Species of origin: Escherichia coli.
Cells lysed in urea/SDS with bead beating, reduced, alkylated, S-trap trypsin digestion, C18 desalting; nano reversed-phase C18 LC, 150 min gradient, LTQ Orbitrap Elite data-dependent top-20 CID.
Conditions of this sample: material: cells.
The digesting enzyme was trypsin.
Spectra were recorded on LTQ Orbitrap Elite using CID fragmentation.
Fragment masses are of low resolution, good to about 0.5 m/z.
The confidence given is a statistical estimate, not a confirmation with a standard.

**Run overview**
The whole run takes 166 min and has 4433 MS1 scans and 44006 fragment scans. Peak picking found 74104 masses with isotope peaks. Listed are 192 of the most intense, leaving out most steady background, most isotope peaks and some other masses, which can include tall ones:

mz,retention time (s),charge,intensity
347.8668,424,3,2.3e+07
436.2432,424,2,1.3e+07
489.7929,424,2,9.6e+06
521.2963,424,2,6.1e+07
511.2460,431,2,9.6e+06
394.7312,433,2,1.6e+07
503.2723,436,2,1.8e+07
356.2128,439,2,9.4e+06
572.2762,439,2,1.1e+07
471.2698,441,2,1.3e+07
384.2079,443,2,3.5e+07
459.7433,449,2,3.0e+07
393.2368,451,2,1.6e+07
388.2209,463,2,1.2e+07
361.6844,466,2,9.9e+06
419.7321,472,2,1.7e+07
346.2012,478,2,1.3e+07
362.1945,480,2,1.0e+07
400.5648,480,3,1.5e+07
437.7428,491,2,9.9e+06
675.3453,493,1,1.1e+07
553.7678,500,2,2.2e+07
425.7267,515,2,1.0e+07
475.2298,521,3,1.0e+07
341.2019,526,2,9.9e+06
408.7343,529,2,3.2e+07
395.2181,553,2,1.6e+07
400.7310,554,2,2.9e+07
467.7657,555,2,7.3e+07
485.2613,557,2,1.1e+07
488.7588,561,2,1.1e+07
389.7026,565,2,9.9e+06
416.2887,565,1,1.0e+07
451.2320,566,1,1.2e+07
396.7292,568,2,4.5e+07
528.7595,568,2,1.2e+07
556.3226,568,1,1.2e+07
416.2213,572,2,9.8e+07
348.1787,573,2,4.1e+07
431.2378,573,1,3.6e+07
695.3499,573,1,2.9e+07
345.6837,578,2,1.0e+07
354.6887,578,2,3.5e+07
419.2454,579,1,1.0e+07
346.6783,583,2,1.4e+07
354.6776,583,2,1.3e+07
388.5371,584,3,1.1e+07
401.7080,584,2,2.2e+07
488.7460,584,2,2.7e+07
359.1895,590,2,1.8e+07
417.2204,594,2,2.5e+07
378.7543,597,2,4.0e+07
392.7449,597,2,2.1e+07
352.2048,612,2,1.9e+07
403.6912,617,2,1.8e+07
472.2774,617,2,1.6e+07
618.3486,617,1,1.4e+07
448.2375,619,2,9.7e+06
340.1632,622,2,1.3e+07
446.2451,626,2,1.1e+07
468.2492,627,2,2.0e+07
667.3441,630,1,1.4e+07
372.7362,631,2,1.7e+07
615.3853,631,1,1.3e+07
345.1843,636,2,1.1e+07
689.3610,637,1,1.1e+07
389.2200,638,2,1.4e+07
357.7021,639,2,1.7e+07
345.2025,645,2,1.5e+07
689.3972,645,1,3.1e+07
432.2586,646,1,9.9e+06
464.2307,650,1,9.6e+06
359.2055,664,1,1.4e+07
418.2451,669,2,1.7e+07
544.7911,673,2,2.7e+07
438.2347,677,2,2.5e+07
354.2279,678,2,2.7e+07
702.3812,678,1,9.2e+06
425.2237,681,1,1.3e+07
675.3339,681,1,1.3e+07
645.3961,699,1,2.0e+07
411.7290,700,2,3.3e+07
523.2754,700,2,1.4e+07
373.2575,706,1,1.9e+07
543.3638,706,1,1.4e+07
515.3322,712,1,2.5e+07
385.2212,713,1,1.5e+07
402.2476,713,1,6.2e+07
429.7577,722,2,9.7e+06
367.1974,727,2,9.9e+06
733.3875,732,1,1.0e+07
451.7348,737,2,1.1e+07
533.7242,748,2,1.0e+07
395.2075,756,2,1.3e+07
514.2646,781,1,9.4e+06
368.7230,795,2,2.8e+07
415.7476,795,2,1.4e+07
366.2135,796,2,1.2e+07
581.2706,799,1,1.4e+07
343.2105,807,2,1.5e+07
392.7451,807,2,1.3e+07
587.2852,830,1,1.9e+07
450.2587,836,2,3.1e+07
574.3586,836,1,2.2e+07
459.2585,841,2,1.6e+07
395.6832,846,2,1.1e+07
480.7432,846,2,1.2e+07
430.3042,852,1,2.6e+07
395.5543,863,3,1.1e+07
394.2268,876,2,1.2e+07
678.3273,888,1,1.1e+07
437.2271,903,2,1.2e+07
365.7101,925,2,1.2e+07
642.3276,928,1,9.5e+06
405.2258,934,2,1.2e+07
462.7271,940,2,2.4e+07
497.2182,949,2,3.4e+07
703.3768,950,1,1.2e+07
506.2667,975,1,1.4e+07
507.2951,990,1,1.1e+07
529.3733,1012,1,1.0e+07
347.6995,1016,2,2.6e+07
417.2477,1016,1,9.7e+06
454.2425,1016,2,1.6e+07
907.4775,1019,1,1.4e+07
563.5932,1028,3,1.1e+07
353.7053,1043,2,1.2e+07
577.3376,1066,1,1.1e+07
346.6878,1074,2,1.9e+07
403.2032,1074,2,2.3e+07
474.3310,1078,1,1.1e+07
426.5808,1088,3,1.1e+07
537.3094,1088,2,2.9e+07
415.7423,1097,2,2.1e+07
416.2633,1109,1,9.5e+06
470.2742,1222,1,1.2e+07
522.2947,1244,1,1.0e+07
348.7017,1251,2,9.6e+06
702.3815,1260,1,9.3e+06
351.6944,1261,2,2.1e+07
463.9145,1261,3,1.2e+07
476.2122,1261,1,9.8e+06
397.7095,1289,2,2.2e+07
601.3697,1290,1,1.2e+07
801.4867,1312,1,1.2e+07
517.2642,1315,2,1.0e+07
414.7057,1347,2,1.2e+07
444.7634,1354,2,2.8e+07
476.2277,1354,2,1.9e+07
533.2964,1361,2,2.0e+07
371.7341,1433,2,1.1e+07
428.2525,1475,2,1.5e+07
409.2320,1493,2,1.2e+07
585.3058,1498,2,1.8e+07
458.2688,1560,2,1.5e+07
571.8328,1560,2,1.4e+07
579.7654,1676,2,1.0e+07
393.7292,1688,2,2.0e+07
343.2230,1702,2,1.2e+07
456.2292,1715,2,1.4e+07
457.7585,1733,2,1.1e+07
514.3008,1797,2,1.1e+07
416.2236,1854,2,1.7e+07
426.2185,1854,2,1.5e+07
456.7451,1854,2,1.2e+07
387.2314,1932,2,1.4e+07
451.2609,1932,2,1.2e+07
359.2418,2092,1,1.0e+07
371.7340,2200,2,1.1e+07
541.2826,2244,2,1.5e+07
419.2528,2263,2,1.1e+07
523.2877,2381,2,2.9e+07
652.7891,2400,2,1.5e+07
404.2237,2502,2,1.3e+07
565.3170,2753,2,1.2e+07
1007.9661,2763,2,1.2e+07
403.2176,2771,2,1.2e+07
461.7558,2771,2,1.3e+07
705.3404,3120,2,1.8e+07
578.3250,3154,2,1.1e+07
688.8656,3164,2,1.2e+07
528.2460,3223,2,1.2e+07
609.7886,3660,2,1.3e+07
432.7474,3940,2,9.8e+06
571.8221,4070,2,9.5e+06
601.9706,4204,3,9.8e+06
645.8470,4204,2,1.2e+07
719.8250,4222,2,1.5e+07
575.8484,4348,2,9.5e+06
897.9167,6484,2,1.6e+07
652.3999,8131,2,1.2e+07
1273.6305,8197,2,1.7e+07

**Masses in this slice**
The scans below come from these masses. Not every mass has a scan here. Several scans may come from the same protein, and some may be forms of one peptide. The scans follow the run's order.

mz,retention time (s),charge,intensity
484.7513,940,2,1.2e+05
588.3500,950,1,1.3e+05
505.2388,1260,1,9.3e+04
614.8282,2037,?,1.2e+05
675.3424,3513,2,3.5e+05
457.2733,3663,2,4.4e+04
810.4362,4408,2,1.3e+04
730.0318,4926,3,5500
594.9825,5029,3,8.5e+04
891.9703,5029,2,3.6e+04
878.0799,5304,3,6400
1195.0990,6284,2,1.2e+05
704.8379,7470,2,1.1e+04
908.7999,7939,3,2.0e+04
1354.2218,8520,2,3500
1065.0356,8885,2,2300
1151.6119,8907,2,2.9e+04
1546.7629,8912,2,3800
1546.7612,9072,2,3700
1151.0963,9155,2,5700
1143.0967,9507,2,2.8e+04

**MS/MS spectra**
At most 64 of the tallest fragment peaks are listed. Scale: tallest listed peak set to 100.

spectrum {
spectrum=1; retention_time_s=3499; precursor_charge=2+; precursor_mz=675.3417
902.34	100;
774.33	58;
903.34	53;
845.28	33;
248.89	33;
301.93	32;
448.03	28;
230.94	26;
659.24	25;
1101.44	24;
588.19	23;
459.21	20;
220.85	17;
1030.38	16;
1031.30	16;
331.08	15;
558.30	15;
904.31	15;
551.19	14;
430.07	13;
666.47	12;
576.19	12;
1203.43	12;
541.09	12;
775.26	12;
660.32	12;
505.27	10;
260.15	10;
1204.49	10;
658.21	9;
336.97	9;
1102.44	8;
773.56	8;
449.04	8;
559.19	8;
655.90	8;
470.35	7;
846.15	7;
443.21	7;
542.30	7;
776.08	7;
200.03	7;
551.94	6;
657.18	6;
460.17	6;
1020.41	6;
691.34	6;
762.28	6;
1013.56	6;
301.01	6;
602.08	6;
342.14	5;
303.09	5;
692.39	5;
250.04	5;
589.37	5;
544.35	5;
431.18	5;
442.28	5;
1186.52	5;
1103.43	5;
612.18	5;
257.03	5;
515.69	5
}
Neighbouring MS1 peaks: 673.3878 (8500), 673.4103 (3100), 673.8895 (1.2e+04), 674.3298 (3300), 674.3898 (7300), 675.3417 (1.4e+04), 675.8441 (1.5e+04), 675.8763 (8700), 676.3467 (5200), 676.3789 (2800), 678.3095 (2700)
Candidate: FTAQGADAEQALK (secure)
Protein: Multiphosphoryl transfer protein (fruB, P69812)
Identified fragments: 902.34 -> y9 | 774.33 -> y7 | 903.34 -> y9 13C | 845.28 -> y8 | 248.89 -> b2 | 301.93 -> b3-H2O | 448.03 -> b4 | 230.94 -> b2-H2O | 659.24 -> y6 | 1101.44 -> y11 | 588.19 -> y5 | 459.21 -> y4 | 1030.38 -> y10 | 331.08 -> y3 | 551.19 -> y11++ | 430.07 -> b4-H2O | 666.47 -> prec-H2O++ | 576.19 -> b6 | 1203.43 -> b12 | 775.26 -> y7 13C | 660.32 -> y6 13C | 505.27 -> b5 | 260.15 -> y2 | 1204.49 -> b12 13C | 1102.44 -> y11 13C | 449.04 -> b4 13C | 846.15 -> y8 13C | 460.17 -> y4 13C | 762.28 -> b8 | 589.37 -> y5 13C | 1186.52 -> b12-NH3 | 515.69 -> y10++

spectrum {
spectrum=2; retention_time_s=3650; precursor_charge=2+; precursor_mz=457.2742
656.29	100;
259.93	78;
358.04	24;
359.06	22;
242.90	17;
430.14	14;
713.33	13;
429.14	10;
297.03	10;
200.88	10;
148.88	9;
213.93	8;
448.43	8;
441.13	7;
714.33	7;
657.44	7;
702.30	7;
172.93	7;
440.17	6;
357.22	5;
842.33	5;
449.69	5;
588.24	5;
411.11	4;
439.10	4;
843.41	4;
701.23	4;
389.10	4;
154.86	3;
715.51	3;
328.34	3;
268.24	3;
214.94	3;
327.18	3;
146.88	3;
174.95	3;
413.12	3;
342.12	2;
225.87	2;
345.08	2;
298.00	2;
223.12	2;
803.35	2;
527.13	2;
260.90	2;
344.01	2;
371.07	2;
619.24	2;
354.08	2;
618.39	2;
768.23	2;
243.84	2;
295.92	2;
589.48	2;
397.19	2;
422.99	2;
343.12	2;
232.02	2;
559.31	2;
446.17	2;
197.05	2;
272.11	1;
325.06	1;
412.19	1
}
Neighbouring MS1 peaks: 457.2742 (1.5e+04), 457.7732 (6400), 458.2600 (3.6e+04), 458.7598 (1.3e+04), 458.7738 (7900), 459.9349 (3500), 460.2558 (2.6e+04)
Candidate: IEDAKPIK (favoured)
Protein: Antitermination protein N of bacteriophage BP-933W (Z1442, A0A6M7H7H4), if the peptide is right
Identified fragments: 259.93 -> y2 | 358.04 -> b3 | 242.90 -> b2 | 429.14 -> b4 | 357.22 -> y3 | 411.11 -> b4-H2O | 146.88 -> y1 | 412.19 -> b4-H2O 13C

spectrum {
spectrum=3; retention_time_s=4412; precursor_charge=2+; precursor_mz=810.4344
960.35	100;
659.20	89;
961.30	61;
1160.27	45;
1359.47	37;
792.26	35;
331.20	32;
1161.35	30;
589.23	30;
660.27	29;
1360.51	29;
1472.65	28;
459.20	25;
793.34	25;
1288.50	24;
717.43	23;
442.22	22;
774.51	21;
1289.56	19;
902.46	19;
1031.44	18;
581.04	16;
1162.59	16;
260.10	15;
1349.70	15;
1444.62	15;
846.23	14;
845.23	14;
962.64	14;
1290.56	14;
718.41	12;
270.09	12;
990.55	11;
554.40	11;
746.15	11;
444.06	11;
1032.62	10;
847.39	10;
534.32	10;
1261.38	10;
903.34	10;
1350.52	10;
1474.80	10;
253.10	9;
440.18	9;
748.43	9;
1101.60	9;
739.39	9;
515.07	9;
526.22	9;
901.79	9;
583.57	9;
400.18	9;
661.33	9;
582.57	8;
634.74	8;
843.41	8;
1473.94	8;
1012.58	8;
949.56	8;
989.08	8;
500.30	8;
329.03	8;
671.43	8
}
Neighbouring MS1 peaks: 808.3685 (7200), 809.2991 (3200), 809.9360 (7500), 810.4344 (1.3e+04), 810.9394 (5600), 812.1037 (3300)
Candidate: LRFTAQGADAEQALK with an M+1 precursor (secure)
Protein: Multiphosphoryl transfer protein (fruB, P69812)
Identified fragments: 960.35 -> b9 | 659.20 -> y6 | 961.30 -> b9 13C | 1160.27 -> b11 | 1359.47 -> b13 | 331.20 -> y3 | 1161.35 -> b11 13C | 589.23 -> b5 | 660.27 -> y6 13C | 1360.51 -> b13 13C | 1472.65 -> b14 | 459.20 -> y4 | 1288.50 -> b12 | 717.43 -> b6 | 442.22 -> y4-NH3 | 774.51 -> y7 or b7 | 1289.56 -> b12 13C | 902.46 -> y9 | 1031.44 -> b10 | 260.10 -> y2 | 1349.70 -> y13 | 845.23 -> y8 or b8 | 718.41 -> b6 13C | 270.09 -> b2 | 1032.62 -> b10 13C | 903.34 -> y9 13C | 1350.52 -> y13 13C | 253.10 -> b2-NH3 | 1101.60 -> y11 | 400.18 -> b3-NH3 | 1012.58 -> y10-H2O | 500.30 -> b4-H2O | 671.43 -> b13-H2O++

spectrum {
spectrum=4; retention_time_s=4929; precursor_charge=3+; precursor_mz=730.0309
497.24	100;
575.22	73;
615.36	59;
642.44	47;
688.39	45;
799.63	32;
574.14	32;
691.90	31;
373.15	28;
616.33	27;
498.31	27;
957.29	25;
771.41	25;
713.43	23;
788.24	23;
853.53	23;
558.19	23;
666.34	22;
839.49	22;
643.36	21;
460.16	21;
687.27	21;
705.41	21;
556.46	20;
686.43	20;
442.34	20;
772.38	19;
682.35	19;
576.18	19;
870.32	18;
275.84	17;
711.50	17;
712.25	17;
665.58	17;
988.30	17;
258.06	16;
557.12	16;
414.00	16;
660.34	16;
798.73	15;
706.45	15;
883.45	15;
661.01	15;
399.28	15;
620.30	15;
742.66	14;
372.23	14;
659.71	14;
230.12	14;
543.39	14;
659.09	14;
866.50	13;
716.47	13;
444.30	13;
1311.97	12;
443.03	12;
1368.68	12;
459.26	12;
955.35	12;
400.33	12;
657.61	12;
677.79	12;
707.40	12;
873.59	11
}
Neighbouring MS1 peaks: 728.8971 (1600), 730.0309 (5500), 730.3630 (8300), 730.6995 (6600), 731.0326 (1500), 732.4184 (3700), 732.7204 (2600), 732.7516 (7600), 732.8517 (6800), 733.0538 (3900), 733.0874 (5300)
Candidate: (-17.03)-QFNSDITVTNLDGTGKPANGR (probable)
Protein: Multiphosphoryl transfer protein (fruB, P69812)
Identified fragments: 497.24 -> y5-NH3 | 575.22 -> b5 | 642.44 -> y6 | 688.39 -> b6 | 373.15 -> b3 | 498.31 -> y5-NH3 13C | 771.41 -> b7-H2O | 558.19 -> b5-NH3 | 666.34 -> b12++ | 839.49 -> y9-H2O | 643.36 -> y6 13C | 460.16 -> b4 | 682.35 -> y7-NH3 | 576.18 -> b5 13C | 870.32 -> b8-H2O | 557.12 -> b5-H2O | 660.34 -> a6 | 543.39 -> y11++ or b10-H2O++

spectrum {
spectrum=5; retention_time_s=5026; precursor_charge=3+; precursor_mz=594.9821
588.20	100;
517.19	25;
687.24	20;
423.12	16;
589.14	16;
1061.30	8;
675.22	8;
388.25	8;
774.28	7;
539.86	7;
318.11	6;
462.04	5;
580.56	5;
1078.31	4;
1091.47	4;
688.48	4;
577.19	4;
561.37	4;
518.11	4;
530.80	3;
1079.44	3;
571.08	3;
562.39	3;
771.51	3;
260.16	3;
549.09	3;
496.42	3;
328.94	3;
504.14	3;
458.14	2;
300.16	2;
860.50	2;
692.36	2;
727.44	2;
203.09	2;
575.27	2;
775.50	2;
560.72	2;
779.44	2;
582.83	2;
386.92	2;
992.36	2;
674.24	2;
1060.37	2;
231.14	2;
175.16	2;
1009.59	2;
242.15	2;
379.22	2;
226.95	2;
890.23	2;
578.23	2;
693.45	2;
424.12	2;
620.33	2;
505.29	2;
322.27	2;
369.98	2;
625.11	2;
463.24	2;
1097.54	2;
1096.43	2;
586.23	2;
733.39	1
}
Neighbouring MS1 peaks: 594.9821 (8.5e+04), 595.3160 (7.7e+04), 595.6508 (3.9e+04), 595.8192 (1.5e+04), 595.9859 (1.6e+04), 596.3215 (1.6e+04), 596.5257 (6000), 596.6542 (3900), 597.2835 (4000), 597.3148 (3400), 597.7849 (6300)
Candidate: QLTHVLSDDSVAEQLK (secure)
Protein: Multiphosphoryl transfer protein (fruB, P69812)
Identified fragments: 588.20 -> y5 | 517.19 -> y4 | 687.24 -> y6 | 675.22 -> b6-NH3 | 388.25 -> y3 | 774.28 -> y7 | 1091.47 -> y10 | 518.11 -> y4 13C | 771.51 -> y14++ | 260.16 -> y2 | 692.36 -> b6 | 779.44 -> b7 | 674.24 -> b6-H2O | 1096.43 -> b10

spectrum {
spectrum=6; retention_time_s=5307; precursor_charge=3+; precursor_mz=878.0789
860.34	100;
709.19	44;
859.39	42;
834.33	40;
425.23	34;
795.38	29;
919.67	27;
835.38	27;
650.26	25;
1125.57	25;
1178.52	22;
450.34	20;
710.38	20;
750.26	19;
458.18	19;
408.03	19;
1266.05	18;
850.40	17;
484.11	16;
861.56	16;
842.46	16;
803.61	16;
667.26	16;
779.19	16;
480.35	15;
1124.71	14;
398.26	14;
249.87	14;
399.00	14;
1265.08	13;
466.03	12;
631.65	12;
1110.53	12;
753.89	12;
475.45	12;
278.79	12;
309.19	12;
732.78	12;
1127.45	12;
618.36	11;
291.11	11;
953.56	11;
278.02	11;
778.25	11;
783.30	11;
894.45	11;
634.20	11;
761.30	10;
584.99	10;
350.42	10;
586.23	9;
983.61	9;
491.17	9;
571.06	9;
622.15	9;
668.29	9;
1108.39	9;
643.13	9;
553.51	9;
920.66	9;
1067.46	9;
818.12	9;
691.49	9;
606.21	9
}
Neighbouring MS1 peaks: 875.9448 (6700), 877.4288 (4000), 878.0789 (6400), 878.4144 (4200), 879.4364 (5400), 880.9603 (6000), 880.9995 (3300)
Candidate: NYFNQQPAYVLREDGSQGEAM(+15.99)AK (probable)
Protein: Uncharacterized lipoprotein YceB (yceB, P0AB26)
Identified fragments: 834.33 -> y22-H2O+++ | 425.23 -> b3 | 795.38 -> b6 | 919.67 -> y17++ | 650.26 -> b5-NH3 or y18-H2O+++ | 1178.52 -> y21++ | 750.26 -> y7 | 803.61 -> b13-H2O++ | 667.26 -> b5 | 753.89 -> y14++ | 278.02 -> b2 | 778.25 -> b6-NH3 | 894.45 -> y9 | 983.61 -> y18++ | 622.15 -> y6

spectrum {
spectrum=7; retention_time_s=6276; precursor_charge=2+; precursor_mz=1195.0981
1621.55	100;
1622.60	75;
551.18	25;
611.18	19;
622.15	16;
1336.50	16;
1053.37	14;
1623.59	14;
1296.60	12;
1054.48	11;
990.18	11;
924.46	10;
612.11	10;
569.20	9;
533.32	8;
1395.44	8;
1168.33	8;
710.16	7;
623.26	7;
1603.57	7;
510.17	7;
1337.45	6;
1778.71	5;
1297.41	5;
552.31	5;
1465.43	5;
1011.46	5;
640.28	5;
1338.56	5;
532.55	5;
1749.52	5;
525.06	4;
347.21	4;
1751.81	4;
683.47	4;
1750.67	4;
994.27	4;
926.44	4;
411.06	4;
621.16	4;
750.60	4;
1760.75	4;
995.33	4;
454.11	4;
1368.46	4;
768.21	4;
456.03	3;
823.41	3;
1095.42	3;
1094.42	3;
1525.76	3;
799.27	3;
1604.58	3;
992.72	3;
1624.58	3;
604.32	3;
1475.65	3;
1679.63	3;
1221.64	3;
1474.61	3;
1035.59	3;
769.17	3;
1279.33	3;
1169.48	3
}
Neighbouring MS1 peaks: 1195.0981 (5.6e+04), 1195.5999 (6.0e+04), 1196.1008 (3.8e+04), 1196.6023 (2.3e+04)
Candidate: (-17.03)-QLADGTAKPEVQDETLVTYAEK (secure)
Protein: Methionyl-tRNA formyltransferase (fmt, P23882)
Identified fragments: 1621.55 -> y14 | 1622.60 -> y14 13C | 551.18 -> b6-H2O | 611.18 -> y5 | 622.15 -> b7-H2O | 1336.50 -> b13 | 1053.37 -> y9 | 1296.60 -> y11 | 1054.48 -> y9 13C | 990.18 -> y18++ | 924.46 -> y8 | 569.20 -> b6 | 1395.44 -> y12 | 1168.33 -> y10 | 710.16 -> y6 | 1603.57 -> y14-H2O | 510.17 -> y4 | 1337.45 -> b13 13C | 1778.71 -> b17 | 1297.41 -> y11 13C | 552.31 -> b6-H2O 13C | 1465.43 -> b14 | 640.28 -> b7 | 347.21 -> y3 | 994.27 -> b10 | 411.06 -> b4 | 1760.75 -> b17-H2O | 768.21 -> b8 | 823.41 -> y7 | 1679.63 -> b16 | 1221.64 -> b12 | 1169.48 -> y10 13C

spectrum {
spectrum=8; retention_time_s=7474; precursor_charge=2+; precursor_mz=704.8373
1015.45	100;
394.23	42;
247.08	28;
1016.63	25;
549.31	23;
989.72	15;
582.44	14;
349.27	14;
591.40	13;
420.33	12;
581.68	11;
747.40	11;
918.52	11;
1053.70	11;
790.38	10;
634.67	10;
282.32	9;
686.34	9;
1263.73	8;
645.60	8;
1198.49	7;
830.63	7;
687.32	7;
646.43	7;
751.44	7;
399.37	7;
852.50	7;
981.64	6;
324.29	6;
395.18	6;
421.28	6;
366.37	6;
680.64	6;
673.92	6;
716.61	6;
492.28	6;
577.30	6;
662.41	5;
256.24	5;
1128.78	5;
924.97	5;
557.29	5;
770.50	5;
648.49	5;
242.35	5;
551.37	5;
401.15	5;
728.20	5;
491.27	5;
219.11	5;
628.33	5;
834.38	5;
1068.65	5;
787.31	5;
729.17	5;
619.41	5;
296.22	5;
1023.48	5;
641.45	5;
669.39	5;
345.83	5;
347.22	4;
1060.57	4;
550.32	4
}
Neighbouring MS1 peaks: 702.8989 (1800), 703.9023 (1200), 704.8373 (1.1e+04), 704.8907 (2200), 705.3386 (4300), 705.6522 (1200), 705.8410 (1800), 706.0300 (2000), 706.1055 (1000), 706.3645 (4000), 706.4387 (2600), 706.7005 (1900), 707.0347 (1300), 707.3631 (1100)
Candidate: MDFPQQLEACVK (secure)
Protein: Farnesyl diphosphate synthase (ispA, P22939)
Identified fragments: 1015.45 -> y9 | 394.23 -> b3 | 247.08 -> b2 | 1016.63 -> y9 13C | 549.31 -> y5 | 349.27 -> y3 | 591.40 -> a5 | 420.33 -> y4 | 747.40 -> b6 | 918.52 -> y8 | 790.38 -> y7 | 395.18 -> b3 13C | 662.41 -> y6 | 491.27 -> b4 | 219.11 -> a2 | 619.41 -> b5 | 1060.57 -> b9 | 550.32 -> y5 13C

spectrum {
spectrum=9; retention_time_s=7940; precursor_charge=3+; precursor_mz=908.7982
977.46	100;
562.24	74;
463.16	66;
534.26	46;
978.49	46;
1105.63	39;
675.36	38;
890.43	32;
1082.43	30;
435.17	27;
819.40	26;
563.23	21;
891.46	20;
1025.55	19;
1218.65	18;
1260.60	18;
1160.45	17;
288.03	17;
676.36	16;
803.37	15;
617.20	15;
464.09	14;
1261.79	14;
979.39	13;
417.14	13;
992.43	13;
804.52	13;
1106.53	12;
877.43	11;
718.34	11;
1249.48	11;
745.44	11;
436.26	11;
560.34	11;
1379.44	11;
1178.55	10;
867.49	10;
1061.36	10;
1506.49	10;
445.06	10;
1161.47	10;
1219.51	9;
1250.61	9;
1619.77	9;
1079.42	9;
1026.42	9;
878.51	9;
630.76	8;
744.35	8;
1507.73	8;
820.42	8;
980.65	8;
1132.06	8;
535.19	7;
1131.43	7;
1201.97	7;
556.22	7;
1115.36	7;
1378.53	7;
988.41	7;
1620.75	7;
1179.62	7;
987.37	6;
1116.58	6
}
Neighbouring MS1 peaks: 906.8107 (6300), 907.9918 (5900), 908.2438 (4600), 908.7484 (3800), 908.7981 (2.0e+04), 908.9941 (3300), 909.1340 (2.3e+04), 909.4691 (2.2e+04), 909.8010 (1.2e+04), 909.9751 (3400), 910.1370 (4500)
Candidate: (-17.03)-QLTHVLSDDSVAEQLKSATTAEELR (secure)
Protein: Multiphosphoryl transfer protein (fruB, P69812)
Identified fragments: 977.46 -> y9 | 562.24 -> b5 | 463.16 -> b4 | 534.26 -> a5 | 978.49 -> y9 13C | 1105.63 -> y10 | 675.36 -> b6 | 890.43 -> y8 | 1082.43 -> y20++ | 435.17 -> a4 | 819.40 -> y7 | 563.23 -> b5 13C | 891.46 -> y8 13C | 1025.55 -> y19++ | 1218.65 -> y11 | 1160.45 -> b11-H2O | 288.03 -> y2 | 676.36 -> b6 13C | 617.20 -> y5 | 464.09 -> b4 13C | 417.14 -> y3 | 992.43 -> b9 | 1106.53 -> y10 13C | 877.43 -> b8 | 718.34 -> y6 | 1249.48 -> b12 | 1178.55 -> b11 | 1061.36 -> b10-H2O | 1219.51 -> y11 13C | 1619.77 -> b15 | 1079.42 -> b10 | 744.35 -> b7-H2O | 820.42 -> y7 13C | 1132.06 -> y21++ | 1378.53 -> b13 | 1620.75 -> b15 13C | 1179.62 -> b11 13C

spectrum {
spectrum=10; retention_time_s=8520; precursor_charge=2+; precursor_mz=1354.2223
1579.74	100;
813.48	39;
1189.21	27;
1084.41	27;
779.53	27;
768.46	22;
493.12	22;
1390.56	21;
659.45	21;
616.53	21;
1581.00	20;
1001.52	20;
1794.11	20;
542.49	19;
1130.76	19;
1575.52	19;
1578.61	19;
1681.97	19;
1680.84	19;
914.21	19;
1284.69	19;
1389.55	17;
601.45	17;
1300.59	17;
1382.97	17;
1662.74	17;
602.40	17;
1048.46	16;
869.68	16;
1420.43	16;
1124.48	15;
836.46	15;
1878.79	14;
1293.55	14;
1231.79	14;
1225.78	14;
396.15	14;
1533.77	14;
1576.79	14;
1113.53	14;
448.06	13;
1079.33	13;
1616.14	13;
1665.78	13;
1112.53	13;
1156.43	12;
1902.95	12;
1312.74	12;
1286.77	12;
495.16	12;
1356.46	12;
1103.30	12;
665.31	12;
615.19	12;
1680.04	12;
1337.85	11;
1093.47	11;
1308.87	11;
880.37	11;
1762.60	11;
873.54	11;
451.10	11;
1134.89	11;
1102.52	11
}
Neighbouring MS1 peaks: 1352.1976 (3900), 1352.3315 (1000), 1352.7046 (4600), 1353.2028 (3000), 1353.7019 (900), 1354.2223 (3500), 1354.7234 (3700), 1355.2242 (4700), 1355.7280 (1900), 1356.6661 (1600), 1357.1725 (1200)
Candidate: FIAPLPFQNTPVVETM(+15.99)QYGALLGGK (probable)
Protein: Farnesyl diphosphate synthase (ispA, P22939)
Identified fragments: 768.46 -> b7-H2O | 1794.11 -> y17 | 542.49 -> b5 | 1382.97 -> y13 | 1112.53 -> b10-NH3 | 1680.04 -> y16 | 1308.87 -> b12-NH3

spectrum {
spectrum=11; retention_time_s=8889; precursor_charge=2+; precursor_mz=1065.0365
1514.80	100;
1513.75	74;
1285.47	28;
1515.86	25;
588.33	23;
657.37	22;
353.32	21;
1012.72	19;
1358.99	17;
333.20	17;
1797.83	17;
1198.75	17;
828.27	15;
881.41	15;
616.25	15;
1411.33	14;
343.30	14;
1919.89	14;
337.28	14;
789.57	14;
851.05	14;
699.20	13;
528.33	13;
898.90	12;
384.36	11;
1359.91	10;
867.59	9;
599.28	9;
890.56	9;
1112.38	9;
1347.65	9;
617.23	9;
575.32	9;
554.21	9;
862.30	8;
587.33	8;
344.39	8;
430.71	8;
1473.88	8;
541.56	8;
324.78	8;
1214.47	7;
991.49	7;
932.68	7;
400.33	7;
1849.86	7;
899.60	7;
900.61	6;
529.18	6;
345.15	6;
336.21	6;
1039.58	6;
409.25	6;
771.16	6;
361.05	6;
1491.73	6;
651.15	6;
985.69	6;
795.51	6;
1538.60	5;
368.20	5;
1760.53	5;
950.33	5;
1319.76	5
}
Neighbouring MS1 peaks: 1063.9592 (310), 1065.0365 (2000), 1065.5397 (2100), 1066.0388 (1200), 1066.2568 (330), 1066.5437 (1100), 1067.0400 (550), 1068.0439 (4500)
Candidate: AFNPWPMSWLEIEGQPVK (secure)
Protein: Methionyl-tRNA formyltransferase (fmt, P23882)
Identified fragments: 1513.75 -> y13 | 1285.47 -> y11 | 588.33 -> a5 | 657.37 -> y6 | 1012.72 -> y9 | 333.20 -> b3 | 1198.75 -> y10 | 881.41 -> y8-H2O | 616.25 -> b5 | 343.30 -> y3 | 528.33 -> y5 | 898.90 -> y15++ | 599.28 -> b5-NH3 | 899.60 -> y8

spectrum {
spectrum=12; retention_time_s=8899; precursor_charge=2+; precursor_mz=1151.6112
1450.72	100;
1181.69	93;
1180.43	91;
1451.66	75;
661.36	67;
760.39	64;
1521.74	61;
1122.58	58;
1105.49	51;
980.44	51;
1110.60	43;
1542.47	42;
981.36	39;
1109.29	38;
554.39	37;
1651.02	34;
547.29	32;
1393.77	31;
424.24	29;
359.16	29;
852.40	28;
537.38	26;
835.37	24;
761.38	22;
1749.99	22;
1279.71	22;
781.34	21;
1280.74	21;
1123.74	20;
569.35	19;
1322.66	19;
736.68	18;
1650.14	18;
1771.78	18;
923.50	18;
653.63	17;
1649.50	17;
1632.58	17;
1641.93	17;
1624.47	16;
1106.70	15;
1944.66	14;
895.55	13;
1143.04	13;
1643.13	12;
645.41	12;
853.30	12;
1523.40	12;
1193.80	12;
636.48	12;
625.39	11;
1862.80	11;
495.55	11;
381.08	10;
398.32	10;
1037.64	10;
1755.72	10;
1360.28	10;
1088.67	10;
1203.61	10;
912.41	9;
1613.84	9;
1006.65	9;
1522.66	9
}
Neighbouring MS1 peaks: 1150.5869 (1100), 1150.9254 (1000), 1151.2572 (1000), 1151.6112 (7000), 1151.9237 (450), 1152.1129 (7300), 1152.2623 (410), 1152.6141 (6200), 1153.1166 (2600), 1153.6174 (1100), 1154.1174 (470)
Candidate: QVAAALVQAGNVAEGYVNGMLAR (secure)
Protein: Multiphosphoryl transfer protein (fruB, P69812)
Identified fragments: 1450.72 -> y14 | 1180.43 -> y11 | 1451.66 -> y14 13C | 661.36 -> y6 | 760.39 -> y7 | 1521.74 -> y15 | 1122.58 -> b12 | 980.44 -> y9 | 981.36 -> y9 13C | 554.39 -> b6 | 547.29 -> y5 | 1393.77 -> y13 | 424.24 -> b5-NH3 | 359.16 -> y3 | 852.40 -> b9 | 537.38 -> b6-NH3 | 835.37 -> b9-NH3 | 1279.71 -> y12 | 781.34 -> b8 | 1280.74 -> y12 13C | 1123.74 -> b12 13C | 1322.66 -> b14 | 923.50 -> y8 | 1641.93 -> b17 | 1643.13 -> b17 13C | 853.30 -> b9 13C | 636.48 -> b7-NH3 | 625.39 -> a7 | 1613.84 -> a17 | 1522.66 -> y15 13C

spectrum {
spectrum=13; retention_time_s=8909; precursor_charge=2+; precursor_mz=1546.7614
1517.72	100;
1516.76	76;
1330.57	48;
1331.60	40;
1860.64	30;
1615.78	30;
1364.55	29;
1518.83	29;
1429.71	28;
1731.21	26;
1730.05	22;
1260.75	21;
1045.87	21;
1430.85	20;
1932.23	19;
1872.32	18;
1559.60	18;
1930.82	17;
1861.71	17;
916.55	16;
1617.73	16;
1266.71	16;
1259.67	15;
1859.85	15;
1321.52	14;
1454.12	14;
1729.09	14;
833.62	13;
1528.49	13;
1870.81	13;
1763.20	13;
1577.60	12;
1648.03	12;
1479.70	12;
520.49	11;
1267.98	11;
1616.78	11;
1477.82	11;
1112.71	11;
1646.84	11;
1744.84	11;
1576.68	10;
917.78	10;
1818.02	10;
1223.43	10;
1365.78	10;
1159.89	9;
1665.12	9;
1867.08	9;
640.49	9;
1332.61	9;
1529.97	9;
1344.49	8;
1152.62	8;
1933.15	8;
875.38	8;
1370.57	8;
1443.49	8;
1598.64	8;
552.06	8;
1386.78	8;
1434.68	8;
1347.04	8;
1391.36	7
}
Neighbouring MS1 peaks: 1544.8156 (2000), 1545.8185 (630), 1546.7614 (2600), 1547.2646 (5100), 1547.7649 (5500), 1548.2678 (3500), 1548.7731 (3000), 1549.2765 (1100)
Candidate: AANAFDVDGETAAMLVSVAM(+15.99)NDDQPIAVLK (probable)
Protein: Multiphosphoryl transfer protein (fruB, P69812)
Identified fragments: 1516.76 -> y14 | 1330.57 -> y12 | 1331.60 -> y12 13C | 1615.78 -> y15 | 1364.55 -> b14 | 1429.71 -> y13 | 1430.85 -> y13 13C | 1559.60 -> b16-NH3 | 1930.82 -> y18 | 1259.67 -> y11 | 1859.85 -> y17 | 1577.60 -> b16 13C | 1616.78 -> y15 13C | 1744.84 -> b18-H2O | 1576.68 -> b16 | 640.49 -> y6 | 1598.64 -> y15-NH3

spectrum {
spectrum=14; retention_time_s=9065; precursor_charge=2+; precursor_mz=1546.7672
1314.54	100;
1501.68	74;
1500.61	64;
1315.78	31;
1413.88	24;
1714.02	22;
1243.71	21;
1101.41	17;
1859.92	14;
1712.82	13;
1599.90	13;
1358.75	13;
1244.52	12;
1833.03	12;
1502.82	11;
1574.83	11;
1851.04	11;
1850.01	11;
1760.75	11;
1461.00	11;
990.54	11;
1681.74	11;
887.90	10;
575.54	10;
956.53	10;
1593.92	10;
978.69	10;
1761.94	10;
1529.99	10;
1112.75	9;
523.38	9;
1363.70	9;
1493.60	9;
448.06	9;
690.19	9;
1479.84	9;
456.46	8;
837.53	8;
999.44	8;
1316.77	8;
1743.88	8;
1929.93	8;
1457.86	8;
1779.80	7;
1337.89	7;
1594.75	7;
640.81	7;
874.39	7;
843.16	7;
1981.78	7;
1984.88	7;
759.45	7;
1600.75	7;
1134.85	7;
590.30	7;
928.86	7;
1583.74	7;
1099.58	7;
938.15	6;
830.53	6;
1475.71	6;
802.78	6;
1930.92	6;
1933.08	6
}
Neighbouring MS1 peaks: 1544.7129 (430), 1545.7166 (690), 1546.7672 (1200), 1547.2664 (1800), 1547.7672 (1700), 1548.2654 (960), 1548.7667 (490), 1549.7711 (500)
Candidate: AANAFDVDGETAAM(+15.99)LVSVAMNDDQPIAVLK (probable)
Protein: Multiphosphoryl transfer protein (fruB, P69812)
Identified fragments: 1314.54 -> y12 | 1500.61 -> y14 | 1413.88 -> y13 | 1243.71 -> y11 | 1859.92 -> y17 | 1712.82 -> y16 | 1599.90 -> y15 | 1244.52 -> y11 13C | 1833.03 -> b19-NH3 | 1574.83 -> b16-H2O | 1851.04 -> b19 13C | 1850.01 -> b19 | 1760.75 -> b18-H2O | 990.54 -> b10 | 1112.75 -> y10 | 1363.70 -> b14-NH3 | 1493.60 -> b15 | 1600.75 -> y15 13C | 590.30 -> b6 | 1475.71 -> b15-H2O

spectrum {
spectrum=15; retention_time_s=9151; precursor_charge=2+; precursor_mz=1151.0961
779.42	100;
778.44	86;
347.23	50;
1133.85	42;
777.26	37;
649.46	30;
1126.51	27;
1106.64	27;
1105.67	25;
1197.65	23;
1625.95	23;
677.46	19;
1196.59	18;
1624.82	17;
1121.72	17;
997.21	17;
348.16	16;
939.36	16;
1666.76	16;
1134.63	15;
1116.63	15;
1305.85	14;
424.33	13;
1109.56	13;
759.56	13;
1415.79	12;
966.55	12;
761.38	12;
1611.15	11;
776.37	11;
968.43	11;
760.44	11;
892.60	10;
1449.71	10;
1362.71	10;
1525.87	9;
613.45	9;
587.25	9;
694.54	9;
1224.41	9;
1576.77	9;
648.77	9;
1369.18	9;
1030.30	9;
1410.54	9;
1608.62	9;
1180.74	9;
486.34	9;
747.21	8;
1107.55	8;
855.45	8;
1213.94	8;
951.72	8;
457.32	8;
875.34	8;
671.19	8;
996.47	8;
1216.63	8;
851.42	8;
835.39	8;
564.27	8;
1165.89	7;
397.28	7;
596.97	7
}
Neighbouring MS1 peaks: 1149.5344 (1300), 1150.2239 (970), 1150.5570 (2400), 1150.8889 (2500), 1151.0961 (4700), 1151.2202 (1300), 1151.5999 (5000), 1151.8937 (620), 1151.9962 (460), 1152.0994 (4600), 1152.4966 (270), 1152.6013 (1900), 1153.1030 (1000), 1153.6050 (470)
Candidate: (-17.03)-QVAAALVQAGNVAEGYVNGM(+15.99)LAR (probable)
Protein: Multiphosphoryl transfer protein (fruB, P69812)
Identified fragments: 1105.67 -> b12 | 677.46 -> y6 | 1196.59 -> y11 | 1624.82 -> b17 | 939.36 -> y8 | 1305.85 -> b14 | 424.33 -> b5 | 776.37 -> y7 | 892.60 -> b10 | 1449.71 -> y14-NH3 | 1362.71 -> b15 | 1525.87 -> b16 | 875.34 -> b10-NH3 | 996.47 -> y9 | 835.39 -> b9

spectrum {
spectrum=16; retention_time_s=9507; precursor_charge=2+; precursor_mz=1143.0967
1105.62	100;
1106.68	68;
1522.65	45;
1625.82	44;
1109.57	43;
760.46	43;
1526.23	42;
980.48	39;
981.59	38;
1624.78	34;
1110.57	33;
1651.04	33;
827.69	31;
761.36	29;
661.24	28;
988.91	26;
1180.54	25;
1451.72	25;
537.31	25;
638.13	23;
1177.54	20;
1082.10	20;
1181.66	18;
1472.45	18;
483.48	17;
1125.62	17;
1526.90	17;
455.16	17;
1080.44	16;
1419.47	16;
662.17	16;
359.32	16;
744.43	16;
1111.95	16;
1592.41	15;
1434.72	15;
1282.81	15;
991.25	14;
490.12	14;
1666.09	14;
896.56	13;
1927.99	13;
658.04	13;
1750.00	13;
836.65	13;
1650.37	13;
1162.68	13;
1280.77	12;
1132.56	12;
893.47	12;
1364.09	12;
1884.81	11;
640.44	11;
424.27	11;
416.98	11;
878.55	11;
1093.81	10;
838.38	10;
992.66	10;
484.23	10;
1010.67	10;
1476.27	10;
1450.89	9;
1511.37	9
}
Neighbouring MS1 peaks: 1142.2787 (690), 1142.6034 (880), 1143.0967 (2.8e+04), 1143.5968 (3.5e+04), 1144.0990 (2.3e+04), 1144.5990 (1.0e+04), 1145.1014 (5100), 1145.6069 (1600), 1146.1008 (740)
Against scan 15, the neutral mass is about 16.00 Da lighter. Recurring here: scan 15's b5, b12 and b17. Moved by the same mass: that scan's y6 to 661.24, y7 to 760.46, y9 to 980.48, y11 to 1180.54.
Candidate: (-17.03)-QVAAALVQAGNVAEGYVNGMLAR (secure)
Protein: Multiphosphoryl transfer protein (fruB, P69812)
Identified fragments: 1105.62 -> b12 | 1106.68 -> b12 13C | 1109.57 -> y10 | 760.46 -> y7 | 980.48 -> y9 | 1624.78 -> b17 | 1110.57 -> y10 13C | 661.24 -> y6 | 1180.54 -> y11 | 537.31 -> b6 | 1181.66 -> y11 13C | 662.17 -> y6 13C | 359.32 -> y3 | 640.44 -> y12++ | 424.27 -> b5

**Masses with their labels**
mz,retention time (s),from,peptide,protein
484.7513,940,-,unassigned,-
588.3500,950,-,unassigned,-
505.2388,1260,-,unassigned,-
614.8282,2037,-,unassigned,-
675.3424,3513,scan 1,FTAQGADAEQALK,fruB
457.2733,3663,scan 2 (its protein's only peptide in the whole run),IEDAKPIK (uncertain),"Antitermination protein N of bacteriophage BP-933W (A0A6M7H7H4), if the peptide is right (rests on one peptide)"
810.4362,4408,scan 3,LRFTAQGADAEQALK with an M+1 precursor,fruB
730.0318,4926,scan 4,(-17.03)-QFNSDITVTNLDGTGKPANGR,fruB
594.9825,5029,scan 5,QLTHVLSDDSVAEQLK,fruB
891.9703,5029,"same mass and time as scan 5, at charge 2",QLTHVLSDDSVAEQLK,fruB
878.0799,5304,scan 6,NYFNQQPAYVLREDGSQGEAM(+15.99)AK,yceB
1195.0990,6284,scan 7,(-17.03)-QLADGTAKPEVQDETLVTYAEK,fmt
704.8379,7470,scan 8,MDFPQQLEACVK,ispA
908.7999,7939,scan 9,(-17.03)-QLTHVLSDDSVAEQLKSATTAEELR,fruB
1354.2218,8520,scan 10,FIAPLPFQNTPVVETM(+15.99)QYGALLGGK,ispA
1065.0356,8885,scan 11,AFNPWPMSWLEIEGQPVK,fmt
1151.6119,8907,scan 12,QVAAALVQAGNVAEGYVNGMLAR,fruB
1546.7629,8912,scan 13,AANAFDVDGETAAMLVSVAM(+15.99)NDDQPIAVLK,fruB
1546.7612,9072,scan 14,AANAFDVDGETAAM(+15.99)LVSVAMNDDQPIAVLK,fruB
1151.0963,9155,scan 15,(-17.03)-QVAAALVQAGNVAEGYVNGM(+15.99)LAR,fruB
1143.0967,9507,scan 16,(-17.03)-QVAAALVQAGNVAEGYVNGMLAR,fruB

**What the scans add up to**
- Scans 1, 3, 4, 5, 9, 12, 13, 14, 15 and 16: 7 peptides of Multiphosphoryl transfer protein (fruB, P69812). These scans cover residues 24-46, 112-136, 220-249, 312-332 and 348-362 of its 376 residues.
- Scans 7 and 11: 2 peptides of Methionyl-tRNA formyltransferase (fmt, P23882). These scans cover residues 186-207 and 230-247 of its 315 residues.
- Scans 8 and 10: 2 peptides of Farnesyl diphosphate synthase (ispA, P22939). These scans cover residues 1-12 and 21-45 of its 299 residues.